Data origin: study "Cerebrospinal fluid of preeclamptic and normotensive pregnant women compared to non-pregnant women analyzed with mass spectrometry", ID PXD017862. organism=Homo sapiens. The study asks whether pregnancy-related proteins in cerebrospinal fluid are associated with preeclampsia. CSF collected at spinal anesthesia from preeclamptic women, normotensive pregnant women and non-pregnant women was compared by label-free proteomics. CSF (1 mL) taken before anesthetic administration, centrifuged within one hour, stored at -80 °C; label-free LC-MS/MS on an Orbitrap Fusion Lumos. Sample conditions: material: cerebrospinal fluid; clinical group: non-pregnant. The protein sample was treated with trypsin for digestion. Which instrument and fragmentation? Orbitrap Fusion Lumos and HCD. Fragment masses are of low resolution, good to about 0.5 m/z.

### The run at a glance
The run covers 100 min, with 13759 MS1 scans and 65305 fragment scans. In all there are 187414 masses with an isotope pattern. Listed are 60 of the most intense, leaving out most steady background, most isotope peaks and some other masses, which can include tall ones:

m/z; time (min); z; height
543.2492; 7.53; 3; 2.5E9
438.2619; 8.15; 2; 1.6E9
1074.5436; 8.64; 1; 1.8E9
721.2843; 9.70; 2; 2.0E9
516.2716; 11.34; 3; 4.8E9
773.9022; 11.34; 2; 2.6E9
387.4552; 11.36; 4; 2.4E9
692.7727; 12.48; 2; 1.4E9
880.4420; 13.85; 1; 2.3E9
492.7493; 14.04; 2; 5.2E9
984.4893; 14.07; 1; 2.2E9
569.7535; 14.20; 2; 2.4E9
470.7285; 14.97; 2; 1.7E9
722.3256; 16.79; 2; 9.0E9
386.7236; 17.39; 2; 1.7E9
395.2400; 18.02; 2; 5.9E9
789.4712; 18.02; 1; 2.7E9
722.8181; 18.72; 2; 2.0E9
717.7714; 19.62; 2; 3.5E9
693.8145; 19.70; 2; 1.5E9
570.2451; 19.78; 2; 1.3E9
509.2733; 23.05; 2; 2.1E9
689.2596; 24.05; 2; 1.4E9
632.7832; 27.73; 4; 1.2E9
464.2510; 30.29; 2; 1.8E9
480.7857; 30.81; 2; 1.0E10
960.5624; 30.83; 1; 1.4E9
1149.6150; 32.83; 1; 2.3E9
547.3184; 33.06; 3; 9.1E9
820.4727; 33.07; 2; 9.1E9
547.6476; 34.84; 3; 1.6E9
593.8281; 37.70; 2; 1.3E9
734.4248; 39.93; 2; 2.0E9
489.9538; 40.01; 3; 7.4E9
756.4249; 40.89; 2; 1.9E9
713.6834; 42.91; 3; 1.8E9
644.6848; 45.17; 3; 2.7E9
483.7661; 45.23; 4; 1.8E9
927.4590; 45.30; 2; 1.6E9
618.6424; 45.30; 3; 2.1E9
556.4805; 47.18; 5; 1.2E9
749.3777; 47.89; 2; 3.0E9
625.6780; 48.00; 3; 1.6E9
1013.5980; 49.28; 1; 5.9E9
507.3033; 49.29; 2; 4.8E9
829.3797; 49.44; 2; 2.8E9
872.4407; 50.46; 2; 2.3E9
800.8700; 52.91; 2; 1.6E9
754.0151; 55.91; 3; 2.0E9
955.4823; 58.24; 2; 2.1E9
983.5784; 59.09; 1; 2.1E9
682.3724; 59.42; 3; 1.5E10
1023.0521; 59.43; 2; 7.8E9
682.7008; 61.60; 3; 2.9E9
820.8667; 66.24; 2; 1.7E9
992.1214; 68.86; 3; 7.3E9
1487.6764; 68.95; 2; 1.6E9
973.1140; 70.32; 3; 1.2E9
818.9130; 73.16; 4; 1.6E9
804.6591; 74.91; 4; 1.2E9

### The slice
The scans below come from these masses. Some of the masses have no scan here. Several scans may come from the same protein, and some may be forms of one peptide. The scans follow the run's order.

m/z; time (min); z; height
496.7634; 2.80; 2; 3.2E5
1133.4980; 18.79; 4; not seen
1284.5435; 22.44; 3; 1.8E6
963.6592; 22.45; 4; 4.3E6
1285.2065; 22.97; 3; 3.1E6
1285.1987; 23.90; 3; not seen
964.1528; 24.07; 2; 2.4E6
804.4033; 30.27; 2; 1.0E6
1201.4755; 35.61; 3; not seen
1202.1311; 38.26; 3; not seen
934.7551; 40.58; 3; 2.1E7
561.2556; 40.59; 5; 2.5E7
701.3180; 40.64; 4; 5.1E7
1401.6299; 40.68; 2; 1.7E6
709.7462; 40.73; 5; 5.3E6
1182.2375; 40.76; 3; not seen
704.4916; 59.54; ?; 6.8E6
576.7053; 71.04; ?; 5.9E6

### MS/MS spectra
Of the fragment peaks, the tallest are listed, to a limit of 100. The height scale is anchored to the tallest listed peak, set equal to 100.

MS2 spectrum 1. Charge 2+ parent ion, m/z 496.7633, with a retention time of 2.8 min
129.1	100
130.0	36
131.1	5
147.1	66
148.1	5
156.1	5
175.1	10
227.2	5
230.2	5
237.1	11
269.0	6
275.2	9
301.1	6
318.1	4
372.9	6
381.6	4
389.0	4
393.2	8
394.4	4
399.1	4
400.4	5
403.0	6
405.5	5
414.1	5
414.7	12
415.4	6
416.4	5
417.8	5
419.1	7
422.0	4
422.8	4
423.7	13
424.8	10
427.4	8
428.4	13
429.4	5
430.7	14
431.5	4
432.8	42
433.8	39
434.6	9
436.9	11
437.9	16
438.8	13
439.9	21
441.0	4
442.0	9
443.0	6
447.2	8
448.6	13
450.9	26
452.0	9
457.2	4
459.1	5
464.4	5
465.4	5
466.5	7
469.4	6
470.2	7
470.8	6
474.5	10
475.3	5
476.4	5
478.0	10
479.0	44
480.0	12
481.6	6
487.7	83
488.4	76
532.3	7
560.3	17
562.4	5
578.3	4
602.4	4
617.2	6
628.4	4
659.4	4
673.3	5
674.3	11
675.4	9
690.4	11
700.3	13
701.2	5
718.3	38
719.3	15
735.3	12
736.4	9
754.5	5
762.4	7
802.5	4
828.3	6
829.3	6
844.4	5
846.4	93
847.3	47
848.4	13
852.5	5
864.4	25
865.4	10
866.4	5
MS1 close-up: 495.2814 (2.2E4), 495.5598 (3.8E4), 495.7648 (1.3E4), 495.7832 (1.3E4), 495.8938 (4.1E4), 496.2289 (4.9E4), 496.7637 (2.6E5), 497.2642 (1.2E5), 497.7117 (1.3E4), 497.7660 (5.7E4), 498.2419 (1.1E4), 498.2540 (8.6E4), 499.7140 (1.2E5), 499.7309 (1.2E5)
Ion assignments: none
Sequence: no confident match

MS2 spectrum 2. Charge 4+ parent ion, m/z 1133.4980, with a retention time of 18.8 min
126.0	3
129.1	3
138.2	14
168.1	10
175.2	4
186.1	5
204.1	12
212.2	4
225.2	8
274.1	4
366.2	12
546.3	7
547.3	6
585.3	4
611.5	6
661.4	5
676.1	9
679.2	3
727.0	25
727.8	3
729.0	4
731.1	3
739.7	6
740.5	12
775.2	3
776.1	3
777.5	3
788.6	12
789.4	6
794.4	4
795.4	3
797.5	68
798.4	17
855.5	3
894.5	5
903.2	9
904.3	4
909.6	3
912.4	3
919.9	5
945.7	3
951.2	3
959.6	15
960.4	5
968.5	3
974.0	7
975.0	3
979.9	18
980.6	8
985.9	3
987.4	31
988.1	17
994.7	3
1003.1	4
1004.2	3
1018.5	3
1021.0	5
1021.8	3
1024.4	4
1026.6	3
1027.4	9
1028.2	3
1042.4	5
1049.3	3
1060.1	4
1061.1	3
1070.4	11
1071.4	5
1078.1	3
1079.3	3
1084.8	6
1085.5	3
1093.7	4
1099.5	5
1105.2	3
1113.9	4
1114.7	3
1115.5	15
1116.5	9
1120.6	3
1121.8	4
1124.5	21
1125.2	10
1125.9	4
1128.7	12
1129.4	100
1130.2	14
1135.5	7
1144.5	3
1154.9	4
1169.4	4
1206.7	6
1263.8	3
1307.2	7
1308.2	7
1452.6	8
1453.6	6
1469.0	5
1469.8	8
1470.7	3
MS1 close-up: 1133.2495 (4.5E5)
Ion assignments: 175.2 is y1, 225.2 is b2, 546.3 is y4, 676.1 is b12++, 679.2 is b6, 727.0 is y13++, 775.2 is y6, 794.4 is b7, 795.4 is b7 13C, 797.5 is b14++, 903.2 is b16++, 912.4 is y7, 959.6 is b17++, 979.9 is y26+++, 1070.4 is y9, 1071.4 is y9 13C, 1093.7 is b10, 1128.7 is prec-H2O++++, 1206.7 is y21++, 1263.8 is y22++, 1307.2 is y23++, 1452.6 is y13, 1453.6 is y13 13C
Sequence: HSQGLRDQGNQEQDPNISNGEEEEEKEPGEVGTHNDNQER with an M+1 precursor [likely, 80%]

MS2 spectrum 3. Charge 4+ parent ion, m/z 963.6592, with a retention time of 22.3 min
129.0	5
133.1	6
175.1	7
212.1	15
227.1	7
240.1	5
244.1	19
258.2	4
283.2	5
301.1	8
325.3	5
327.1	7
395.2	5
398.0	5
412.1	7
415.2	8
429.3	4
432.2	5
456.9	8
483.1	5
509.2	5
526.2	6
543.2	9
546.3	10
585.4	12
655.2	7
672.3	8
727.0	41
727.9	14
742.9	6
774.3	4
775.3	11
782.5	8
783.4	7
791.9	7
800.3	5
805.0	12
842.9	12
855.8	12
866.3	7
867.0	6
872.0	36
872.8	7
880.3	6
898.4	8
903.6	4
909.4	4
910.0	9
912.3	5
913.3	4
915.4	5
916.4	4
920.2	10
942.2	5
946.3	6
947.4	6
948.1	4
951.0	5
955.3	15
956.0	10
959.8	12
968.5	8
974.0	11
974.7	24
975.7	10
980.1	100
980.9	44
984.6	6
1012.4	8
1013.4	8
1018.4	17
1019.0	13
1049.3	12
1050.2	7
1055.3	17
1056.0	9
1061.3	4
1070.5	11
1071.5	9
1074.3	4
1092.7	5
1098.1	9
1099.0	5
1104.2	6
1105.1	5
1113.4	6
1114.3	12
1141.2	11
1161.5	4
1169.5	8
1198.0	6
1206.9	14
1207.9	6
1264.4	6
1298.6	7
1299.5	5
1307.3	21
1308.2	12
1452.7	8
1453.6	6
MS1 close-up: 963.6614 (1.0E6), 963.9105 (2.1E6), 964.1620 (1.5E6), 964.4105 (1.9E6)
Ion assignments: 175.1 is y1, 227.1 is b2-NH3, 244.1 is b2, 283.2 is b3-H2O, 301.1 is b3, 415.2 is b4, 432.2 is y3, 526.2 is b5-NH3, 543.2 is b5, 546.3 is y4, 585.4 is y10++, 655.2 is b6-NH3, 672.3 is b6, 727.0 is y13++, 775.3 is y6, 800.3 is b7, 805.0 is y21+++, 842.9 is y22+++, 872.0 is y23+++, 912.3 is y7, 915.4 is b8, 920.2 is y16++, 980.1 is y26+++, 1012.4 is b9, 1013.4 is y8, 1018.4 is y27+++, 1049.3 is y18++, 1070.5 is y9, 1071.5 is y9 13C, 1169.5 is y10, 1206.9 is y21++, 1307.3 is y23++, 1452.7 is y13, 1453.6 is y13 13C
Sequence: DQGNQEQDPNISNGEEEEEKEPGEVGTHNDNQER [near certain, 99%]

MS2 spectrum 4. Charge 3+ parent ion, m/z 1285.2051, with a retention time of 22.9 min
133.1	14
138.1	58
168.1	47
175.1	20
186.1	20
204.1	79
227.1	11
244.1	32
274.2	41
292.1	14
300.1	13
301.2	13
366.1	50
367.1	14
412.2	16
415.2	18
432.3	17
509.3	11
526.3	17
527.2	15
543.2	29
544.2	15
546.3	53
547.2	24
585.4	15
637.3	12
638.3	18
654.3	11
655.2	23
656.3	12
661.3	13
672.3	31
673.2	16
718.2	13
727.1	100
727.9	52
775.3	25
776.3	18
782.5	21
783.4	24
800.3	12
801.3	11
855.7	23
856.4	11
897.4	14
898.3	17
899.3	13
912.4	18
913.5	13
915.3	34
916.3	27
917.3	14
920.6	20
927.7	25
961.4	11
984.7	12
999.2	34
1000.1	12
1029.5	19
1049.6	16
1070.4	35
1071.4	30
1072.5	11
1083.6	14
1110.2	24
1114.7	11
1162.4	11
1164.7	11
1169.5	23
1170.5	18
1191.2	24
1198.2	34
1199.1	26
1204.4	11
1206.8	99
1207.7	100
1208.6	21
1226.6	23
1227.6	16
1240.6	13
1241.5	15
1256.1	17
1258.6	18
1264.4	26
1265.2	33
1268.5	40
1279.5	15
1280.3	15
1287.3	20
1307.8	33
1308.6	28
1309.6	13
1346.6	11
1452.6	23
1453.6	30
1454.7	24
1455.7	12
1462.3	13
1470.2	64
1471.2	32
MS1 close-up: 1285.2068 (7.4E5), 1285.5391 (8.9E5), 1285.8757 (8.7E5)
Ion assignments: 175.1 is y1, 227.1 is b2-NH3, 244.1 is b2, 301.2 is b3, 415.2 is b4 or y3-NH3, 432.3 is y3, 543.2 is b5, 546.3 is y4, 547.2 is y4 13C, 654.3 is b6-H2O, 655.2 is b6-NH3, 656.3 is b6-NH3 13C, 661.3 is y5, 672.3 is b6, 673.2 is b6 13C, 776.3 is y6, 800.3 is b7, 897.4 is b8-H2O, 898.3 is b8-NH3, 915.3 is b8, 920.6 is y16++, 1049.6 is y18++, 1071.4 is y9, 1170.5 is y10, 1206.8 is y21++, 1240.6 is b22-H2O++, 1279.5 is prec-H2O+++, 1307.8 is y23++, 1453.6 is y13, 1454.7 is y13 13C, 1462.3 is b27-H2O++, 1470.2 is y26++
Sequence: DQGNQEQDPNISN(deam)GEEEEEKEPGEVGTHN(deam)DNQER [toss-up, 50%] / DQGNQEQDPNISN(deam)GEEEEEKEPGEVGTHNDNQER with an M+1 precursor [long shot, 15%] / DQGNQEQDPN(deam)ISNGEEEEEKEPGEVGTHN(deam)DNQER [long shot, 5%] / DQGNQ(deam)EQDPNISNGEEEEEKEPGEVGTHN(deam)DNQER [long shot, 5%]

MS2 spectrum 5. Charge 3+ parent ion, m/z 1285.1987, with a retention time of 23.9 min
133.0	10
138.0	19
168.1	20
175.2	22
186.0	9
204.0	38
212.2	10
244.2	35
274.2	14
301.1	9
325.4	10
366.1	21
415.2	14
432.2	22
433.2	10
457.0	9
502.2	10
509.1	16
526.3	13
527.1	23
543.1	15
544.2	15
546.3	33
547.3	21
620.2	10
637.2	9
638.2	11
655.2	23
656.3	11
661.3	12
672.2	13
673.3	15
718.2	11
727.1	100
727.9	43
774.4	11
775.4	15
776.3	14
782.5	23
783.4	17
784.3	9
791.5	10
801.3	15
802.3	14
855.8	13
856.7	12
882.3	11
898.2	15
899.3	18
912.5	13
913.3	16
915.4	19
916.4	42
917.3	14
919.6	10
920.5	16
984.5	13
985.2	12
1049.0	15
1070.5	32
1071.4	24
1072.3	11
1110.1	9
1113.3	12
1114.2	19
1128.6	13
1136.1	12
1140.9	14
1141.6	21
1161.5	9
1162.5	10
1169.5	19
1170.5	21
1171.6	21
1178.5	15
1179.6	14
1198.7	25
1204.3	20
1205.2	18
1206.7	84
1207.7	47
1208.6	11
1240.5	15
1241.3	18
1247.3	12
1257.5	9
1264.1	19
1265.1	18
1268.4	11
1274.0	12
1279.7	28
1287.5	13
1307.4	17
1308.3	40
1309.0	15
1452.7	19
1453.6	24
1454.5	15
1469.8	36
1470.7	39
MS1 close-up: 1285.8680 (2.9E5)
Against scan 3, the neutral mass is about 1.97 Da heavier. Recurring here: scan 3's y6, y7, y9, y10, y13, y13++, y18++ and y21++.
Ion assignments: 175.2 is y1, 244.2 is b2, 301.1 is b3, 415.2 is b4, 432.2 is y3, 526.3 is b5-H2O, 546.3 is y4, 661.3 is y5, 673.3 is b6, 727.1 is y13++, 775.4 is y6, 791.5 is y14++, 801.3 is b7, 899.3 is b8-NH3, 912.5 is y7, 916.4 is b8, 917.3 is b8 13C, 984.5 is y17++, 1049.0 is y18++, 1070.5 is y9, 1071.4 is y9 13C, 1169.5 is y10, 1206.7 is y21++, 1240.5 is b11, 1264.1 is y22++, 1452.7 is y13, 1469.8 is y26++
Sequence: DQGNQ(deam)EQDPNISN(deam)GEEEEEKEPGEVGTHNDNQER [likely, 65%] / DQGNQ(deam)EQDPNISNGEEEEEKEPGEVGTHN(deam)DNQER [long shot, 15%] / DQGN(deam)QEQDPNISN(deam)GEEEEEKEPGEVGTHNDNQER [long shot, 5%]
Positional isomers that this scan does not fully resolve.

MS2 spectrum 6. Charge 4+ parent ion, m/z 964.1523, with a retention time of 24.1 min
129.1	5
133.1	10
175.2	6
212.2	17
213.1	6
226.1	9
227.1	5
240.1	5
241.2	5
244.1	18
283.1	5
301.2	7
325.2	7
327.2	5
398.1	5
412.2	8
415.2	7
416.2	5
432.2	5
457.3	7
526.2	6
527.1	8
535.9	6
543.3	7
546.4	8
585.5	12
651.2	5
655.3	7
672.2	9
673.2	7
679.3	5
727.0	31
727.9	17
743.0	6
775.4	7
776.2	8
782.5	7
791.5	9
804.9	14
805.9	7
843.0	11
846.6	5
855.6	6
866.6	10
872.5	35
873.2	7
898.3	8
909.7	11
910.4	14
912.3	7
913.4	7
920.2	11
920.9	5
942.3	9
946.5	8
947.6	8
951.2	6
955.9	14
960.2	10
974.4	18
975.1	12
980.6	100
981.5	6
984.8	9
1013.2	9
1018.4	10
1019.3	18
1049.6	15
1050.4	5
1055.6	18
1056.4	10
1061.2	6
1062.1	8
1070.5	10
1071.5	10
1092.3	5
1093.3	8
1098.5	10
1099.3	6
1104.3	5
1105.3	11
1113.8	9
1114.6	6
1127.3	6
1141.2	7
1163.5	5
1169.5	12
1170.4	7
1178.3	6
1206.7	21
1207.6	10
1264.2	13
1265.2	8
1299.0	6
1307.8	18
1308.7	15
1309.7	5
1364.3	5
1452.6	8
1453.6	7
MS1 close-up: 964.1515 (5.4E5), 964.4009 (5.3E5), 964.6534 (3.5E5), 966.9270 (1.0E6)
Ion assignments: 175.2 is y1, 226.1 is b2-H2O, 244.1 is b2, 283.1 is b3-H2O, 301.2 is b3, 398.1 is b4-NH3, 432.2 is y3, 526.2 is b5-NH3, 535.9 is y9++, 543.3 is b5, 546.4 is y4, 585.5 is y10++, 672.2 is b6, 727.0 is y13++, 775.4 is y6, 791.5 is y14++, 804.9 is y21+++, 843.0 is y22+++, 855.6 is y15++, 872.5 is y23+++, 898.3 is b8-NH3, 912.3 is y7, 920.2 is y16++, 980.6 is y26+++, 984.8 is y17++, 1070.5 is y9, 1113.8 is y19++, 1169.5 is y10, 1170.4 is y10 13C, 1206.7 is y21++, 1264.2 is y22++, 1307.8 is y23++, 1364.3 is y24++, 1452.6 is y13, 1453.6 is y13 13C
Sequence: DQGNQEQDPN(deam)ISN(deam)GEEEEEKEPGEVGTHNDNQER [long shot, 20%] / DQGNQEQDPNISNGEEEEEKEPGEVGTHN(deam)DNQER with an M+1 precursor [long shot, 20%] / DQGNQEQ(deam)DPNISN(deam)GEEEEEKEPGEVGTHNDNQER [long shot, 15%] / DQGN(deam)QEQDPNISN(deam)GEEEEEKEPGEVGTHNDNQER [long shot, 15%]

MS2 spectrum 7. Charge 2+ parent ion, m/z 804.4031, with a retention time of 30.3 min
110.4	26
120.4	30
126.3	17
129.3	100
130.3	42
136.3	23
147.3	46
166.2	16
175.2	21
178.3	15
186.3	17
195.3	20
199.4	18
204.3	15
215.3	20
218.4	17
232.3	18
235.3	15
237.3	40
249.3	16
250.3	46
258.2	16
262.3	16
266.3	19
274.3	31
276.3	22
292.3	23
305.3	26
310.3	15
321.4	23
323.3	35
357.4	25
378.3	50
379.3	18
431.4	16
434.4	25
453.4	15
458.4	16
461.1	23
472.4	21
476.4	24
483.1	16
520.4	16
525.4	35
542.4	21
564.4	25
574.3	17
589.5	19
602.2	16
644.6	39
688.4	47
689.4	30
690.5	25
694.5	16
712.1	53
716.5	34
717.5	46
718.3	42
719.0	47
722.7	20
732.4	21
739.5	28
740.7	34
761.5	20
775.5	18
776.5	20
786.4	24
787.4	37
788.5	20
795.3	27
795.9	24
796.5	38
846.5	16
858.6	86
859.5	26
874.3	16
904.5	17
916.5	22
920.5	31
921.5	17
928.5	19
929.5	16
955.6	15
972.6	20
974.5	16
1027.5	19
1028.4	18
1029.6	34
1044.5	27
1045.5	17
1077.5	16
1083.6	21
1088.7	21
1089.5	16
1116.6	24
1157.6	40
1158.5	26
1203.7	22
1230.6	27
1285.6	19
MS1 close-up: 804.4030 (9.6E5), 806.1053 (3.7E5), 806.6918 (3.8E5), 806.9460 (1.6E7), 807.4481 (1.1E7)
Ion assignments: 136.3 is immonium Y, 147.3 is y1, 186.3 is b2, 232.3 is y2-H2O, 250.3 is y2, 305.3 is b3-H2O, 321.4 is y3, 323.3 is b3, 378.3 is y4, 379.3 is y4 13C, 434.4 is b4-NH3, 525.4 is y5, 564.4 is b5, 644.6 is b11++, 688.4 is y6, 712.1 is y12++, 740.7 is y13++, 786.4 is y7-NH3, 916.5 is y8, 920.5 is b8, 921.5 is b8 13C, 1044.5 is y9, 1045.5 is y9 13C, 1157.6 is y10, 1158.5 is y10 13C, 1285.6 is y11
Sequence: KGHQLQLDYFGACK [near certain, 99%]

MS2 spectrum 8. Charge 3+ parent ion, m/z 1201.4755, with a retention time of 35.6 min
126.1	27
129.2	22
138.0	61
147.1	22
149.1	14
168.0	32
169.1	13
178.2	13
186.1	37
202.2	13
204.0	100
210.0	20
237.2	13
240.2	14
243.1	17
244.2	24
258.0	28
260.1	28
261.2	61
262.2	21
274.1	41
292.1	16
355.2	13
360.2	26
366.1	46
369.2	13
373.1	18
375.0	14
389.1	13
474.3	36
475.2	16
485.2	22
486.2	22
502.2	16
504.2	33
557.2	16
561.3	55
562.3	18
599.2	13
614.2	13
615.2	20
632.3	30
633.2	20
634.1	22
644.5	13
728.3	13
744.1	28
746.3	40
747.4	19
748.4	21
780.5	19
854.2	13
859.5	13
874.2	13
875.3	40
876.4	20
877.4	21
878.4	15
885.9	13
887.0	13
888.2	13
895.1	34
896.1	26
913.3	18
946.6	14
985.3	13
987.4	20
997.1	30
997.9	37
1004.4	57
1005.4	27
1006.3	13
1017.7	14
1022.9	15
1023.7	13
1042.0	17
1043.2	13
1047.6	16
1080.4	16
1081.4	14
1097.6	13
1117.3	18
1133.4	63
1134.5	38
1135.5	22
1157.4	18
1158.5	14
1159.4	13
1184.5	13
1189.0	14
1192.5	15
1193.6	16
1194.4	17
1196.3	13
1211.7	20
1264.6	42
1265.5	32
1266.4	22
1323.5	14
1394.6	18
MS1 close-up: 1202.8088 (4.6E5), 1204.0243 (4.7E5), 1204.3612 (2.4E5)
Ion assignments: 147.1 is y1, 243.1 is b2-NH3 or y2-H2O, 244.2 is y2-NH3, 260.1 is b2, 261.2 is y2, 360.2 is y3, 389.1 is b3, 474.3 is y4, 504.2 is b4, 561.3 is y5, 562.3 is y5 13C, 615.2 is b5-H2O, 632.3 is y6, 746.3 is y7, 747.4 is y7 13C, 875.3 is y8, 876.4 is y8 13C, 987.4 is y9-NH3, 1004.4 is y9, 1080.4 is b9, 1133.4 is y10, 1134.5 is y10 13C, 1194.4 is b10, 1264.6 is y11, 1265.5 is y11 13C
Sequence: MQEDEFDQGNQEQEDNSNAEMEEENASNVNK [near certain, 99%]

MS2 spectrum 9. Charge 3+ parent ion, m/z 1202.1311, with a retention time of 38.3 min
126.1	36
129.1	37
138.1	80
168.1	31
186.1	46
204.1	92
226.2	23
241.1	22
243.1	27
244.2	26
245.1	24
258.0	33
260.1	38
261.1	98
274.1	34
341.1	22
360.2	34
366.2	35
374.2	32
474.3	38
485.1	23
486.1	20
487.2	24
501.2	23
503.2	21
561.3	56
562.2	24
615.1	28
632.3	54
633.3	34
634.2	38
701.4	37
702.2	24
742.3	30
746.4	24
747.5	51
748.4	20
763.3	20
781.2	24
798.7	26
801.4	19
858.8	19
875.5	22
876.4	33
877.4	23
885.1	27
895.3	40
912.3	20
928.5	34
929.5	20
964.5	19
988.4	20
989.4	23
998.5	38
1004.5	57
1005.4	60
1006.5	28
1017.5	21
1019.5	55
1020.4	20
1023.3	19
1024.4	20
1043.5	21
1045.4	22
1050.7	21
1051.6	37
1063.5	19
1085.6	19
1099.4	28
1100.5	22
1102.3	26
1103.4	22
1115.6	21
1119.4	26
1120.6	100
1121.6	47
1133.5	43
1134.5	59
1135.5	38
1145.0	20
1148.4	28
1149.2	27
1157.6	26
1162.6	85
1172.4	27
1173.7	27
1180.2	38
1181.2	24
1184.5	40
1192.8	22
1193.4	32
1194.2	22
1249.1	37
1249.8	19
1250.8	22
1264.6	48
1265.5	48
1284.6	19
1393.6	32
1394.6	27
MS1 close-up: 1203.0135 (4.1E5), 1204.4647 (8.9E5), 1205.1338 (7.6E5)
Ion assignments: none
Sequence: no confident match

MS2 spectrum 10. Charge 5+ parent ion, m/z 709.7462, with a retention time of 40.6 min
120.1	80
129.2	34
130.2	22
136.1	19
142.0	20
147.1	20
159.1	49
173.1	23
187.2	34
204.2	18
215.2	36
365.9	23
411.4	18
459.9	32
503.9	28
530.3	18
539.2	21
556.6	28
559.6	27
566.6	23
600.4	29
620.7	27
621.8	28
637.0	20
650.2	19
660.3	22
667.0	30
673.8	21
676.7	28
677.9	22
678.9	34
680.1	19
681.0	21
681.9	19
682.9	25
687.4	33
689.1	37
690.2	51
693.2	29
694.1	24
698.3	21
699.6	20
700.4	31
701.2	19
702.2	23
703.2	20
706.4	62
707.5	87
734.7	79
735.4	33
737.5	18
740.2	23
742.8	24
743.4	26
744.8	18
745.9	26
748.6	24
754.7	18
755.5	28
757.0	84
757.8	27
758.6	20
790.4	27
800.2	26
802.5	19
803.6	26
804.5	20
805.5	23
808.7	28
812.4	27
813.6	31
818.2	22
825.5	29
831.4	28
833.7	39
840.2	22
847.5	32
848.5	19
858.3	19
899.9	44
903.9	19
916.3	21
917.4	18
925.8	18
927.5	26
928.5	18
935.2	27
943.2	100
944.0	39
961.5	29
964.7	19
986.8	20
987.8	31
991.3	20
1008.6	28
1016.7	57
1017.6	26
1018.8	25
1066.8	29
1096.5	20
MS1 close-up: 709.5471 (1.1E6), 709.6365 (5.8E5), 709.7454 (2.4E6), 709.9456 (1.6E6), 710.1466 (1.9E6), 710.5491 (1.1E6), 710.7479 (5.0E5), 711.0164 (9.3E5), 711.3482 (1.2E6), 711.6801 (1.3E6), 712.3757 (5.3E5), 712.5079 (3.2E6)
Ion assignments: 120.1 is immonium F, 129.2 is y1-H2O, 136.1 is immonium Y, 147.1 is y1, 159.1 is immonium W, 187.2 is a2, 215.2 is b2, 539.2 is y4, 706.4 is prec-H2O^5, 790.4 is y6, 927.5 is y7, 928.5 is y7 13C, 943.2 is y16++, 1016.7 is y17++
Sequence: LTVDKSRWQEGNVFSCSVMHEALHNHYTQK [near certain, 99%]

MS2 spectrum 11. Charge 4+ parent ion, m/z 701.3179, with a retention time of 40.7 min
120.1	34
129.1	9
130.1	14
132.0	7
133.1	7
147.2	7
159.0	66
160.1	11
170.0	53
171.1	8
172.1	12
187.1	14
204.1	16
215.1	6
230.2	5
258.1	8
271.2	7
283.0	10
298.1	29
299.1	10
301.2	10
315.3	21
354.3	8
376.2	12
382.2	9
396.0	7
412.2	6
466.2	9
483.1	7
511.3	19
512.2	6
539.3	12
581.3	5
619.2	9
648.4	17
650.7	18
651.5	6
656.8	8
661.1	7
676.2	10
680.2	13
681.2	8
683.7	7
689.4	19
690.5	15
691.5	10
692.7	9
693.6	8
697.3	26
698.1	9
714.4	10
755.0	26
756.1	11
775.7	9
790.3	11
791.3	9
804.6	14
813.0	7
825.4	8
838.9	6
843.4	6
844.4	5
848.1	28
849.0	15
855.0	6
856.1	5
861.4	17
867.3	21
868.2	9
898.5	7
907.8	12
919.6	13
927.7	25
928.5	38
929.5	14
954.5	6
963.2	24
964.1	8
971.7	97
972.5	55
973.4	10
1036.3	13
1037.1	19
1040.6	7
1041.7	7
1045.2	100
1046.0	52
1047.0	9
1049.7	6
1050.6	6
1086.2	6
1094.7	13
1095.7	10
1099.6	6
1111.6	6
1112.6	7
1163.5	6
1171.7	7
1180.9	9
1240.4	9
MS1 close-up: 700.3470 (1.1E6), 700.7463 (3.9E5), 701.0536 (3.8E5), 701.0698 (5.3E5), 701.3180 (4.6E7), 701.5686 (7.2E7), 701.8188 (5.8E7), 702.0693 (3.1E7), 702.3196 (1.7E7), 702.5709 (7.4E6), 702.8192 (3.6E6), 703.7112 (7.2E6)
Compared with scan 10, this peptide measures about 742.45 Da lighter. Shared peaks include scan 10's y1, y4, y6 and y7.
Ion assignments: 120.1 is immonium F, 130.1 is y1-NH3, 147.2 is y1, 159.0 is immonium W, 258.1 is y2-NH3, 315.3 is b2, 376.2 is y3, 396.0 is y6++, 539.3 is y4, 619.2 is y15+++, 689.4 is y11++, 714.4 is b6, 755.0 is y12++, 790.3 is y6, 804.6 is y13++, 848.1 is y14++, 861.4 is b7, 927.7 is y7, 971.7 is y16++, 1040.6 is y8, 1045.2 is y17++, 1094.7 is y18++ or y9-NH3, 1111.6 is y9
Sequence: WQEGNVFSC(cam)SVMHEALHNHYTQK [near certain, 99%]

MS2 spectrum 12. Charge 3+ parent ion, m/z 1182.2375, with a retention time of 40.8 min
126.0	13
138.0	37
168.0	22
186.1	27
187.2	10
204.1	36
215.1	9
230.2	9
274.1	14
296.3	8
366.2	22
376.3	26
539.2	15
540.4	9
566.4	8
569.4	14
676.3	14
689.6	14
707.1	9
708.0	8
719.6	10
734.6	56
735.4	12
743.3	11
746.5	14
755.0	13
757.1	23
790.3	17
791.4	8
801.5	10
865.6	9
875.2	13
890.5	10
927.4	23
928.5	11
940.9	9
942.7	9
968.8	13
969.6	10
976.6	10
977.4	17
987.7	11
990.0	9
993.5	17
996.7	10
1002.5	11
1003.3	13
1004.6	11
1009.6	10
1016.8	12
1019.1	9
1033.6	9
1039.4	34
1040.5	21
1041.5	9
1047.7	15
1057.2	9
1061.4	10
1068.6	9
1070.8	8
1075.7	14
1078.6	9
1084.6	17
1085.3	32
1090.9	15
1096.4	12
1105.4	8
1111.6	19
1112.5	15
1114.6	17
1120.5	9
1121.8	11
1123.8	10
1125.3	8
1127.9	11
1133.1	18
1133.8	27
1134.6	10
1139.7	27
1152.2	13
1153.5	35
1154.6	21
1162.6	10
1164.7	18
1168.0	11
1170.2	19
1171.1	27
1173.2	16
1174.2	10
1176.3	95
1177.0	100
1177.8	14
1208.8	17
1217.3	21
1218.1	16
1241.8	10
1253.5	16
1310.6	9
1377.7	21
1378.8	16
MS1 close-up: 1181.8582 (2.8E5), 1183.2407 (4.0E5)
Relative to scan 11, the neutral mass is about 742.45 Da heavier. Shared peaks include that scan's y3, y6, y7, y9, y11++ and y12++.
Ion assignments: 138.0 is y2++, 296.3 is b3-H2O, 376.3 is y3, 676.3 is y5, 689.6 is y11++, 755.0 is y12++, 790.3 is y6, 791.4 is y6 13C, 865.6 is b15-H2O++, 927.4 is y7, 928.5 is y7 13C, 1019.1 is b18++, 1084.6 is b19++, 1111.6 is y9, 1112.5 is y9 13C, 1153.5 is b20++, 1176.3 is prec-H2O+++, 1208.8 is b21-H2O++, 1377.7 is y11, 1378.8 is y11 13C
Sequence: LTVDKSRWQEGNVFSCSVMHEALHNHYTQK [near certain, 99%]

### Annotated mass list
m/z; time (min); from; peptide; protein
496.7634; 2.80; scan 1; unassigned; -
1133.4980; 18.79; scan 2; HSQGLRDQGNQEQDPNISNGEEEEEKEPGEVGTHNDNQER with an M+1 precursor (uncertain); SPARCL1, if the peptide is right
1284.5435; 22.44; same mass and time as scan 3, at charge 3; DQGNQEQDPNISNGEEEEEKEPGEVGTHNDNQER; SPARCL1
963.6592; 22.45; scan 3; DQGNQEQDPNISNGEEEEEKEPGEVGTHNDNQER; SPARCL1
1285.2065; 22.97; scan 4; DQGNQEQDPNISN(deam)GEEEEEKEPGEVGTHN(deam)DNQER (only a guess); SPARCL1, if the peptide is right
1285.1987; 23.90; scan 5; DQGNQ(deam)EQDPNISN(deam)GEEEEEKEPGEVGTHNDNQER (site uncertain); SPARCL1
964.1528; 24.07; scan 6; DQGNQEQDPN(deam)ISN(deam)GEEEEEKEPGEVGTHNDNQER (only a guess); SPARCL1, if the peptide is right
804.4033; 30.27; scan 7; KGHQLQLDYFGACK; SPARCL1
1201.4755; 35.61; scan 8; MQEDEFDQGNQEQEDNSNAEMEEENASNVNK; SPARCL1
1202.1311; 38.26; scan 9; unassigned; -
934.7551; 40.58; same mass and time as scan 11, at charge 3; WQEGNVFSC(cam)SVMHEALHNHYTQK; IGHG4
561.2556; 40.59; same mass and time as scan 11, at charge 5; WQEGNVFSC(cam)SVMHEALHNHYTQK; IGHG4
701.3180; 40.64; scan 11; WQEGNVFSC(cam)SVMHEALHNHYTQK; IGHG4
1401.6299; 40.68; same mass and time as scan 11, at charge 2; WQEGNVFSC(cam)SVMHEALHNHYTQK; IGHG4
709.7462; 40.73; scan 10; LTVDKSRWQEGNVFSCSVMHEALHNHYTQK; IGHG4
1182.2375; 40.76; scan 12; LTVDKSRWQEGNVFSCSVMHEALHNHYTQK; IGHG4
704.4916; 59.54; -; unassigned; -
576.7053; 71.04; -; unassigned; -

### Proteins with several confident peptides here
- Scans 3, 5, 7 and 8: 3 peptides of SPARC-like protein 1 (SPARCL1, Q14515). These scans cover residues 187-220, 256-286 and 497-510 of its 664 residues. Scans 2, 4 and 6 may belong here too.
- Scans 10, 11 and 12: 2 peptides of Immunoglobulin heavy constant gamma 4 (IGHG4, P01861). These scans cover residues 290-319 of its 396 residues.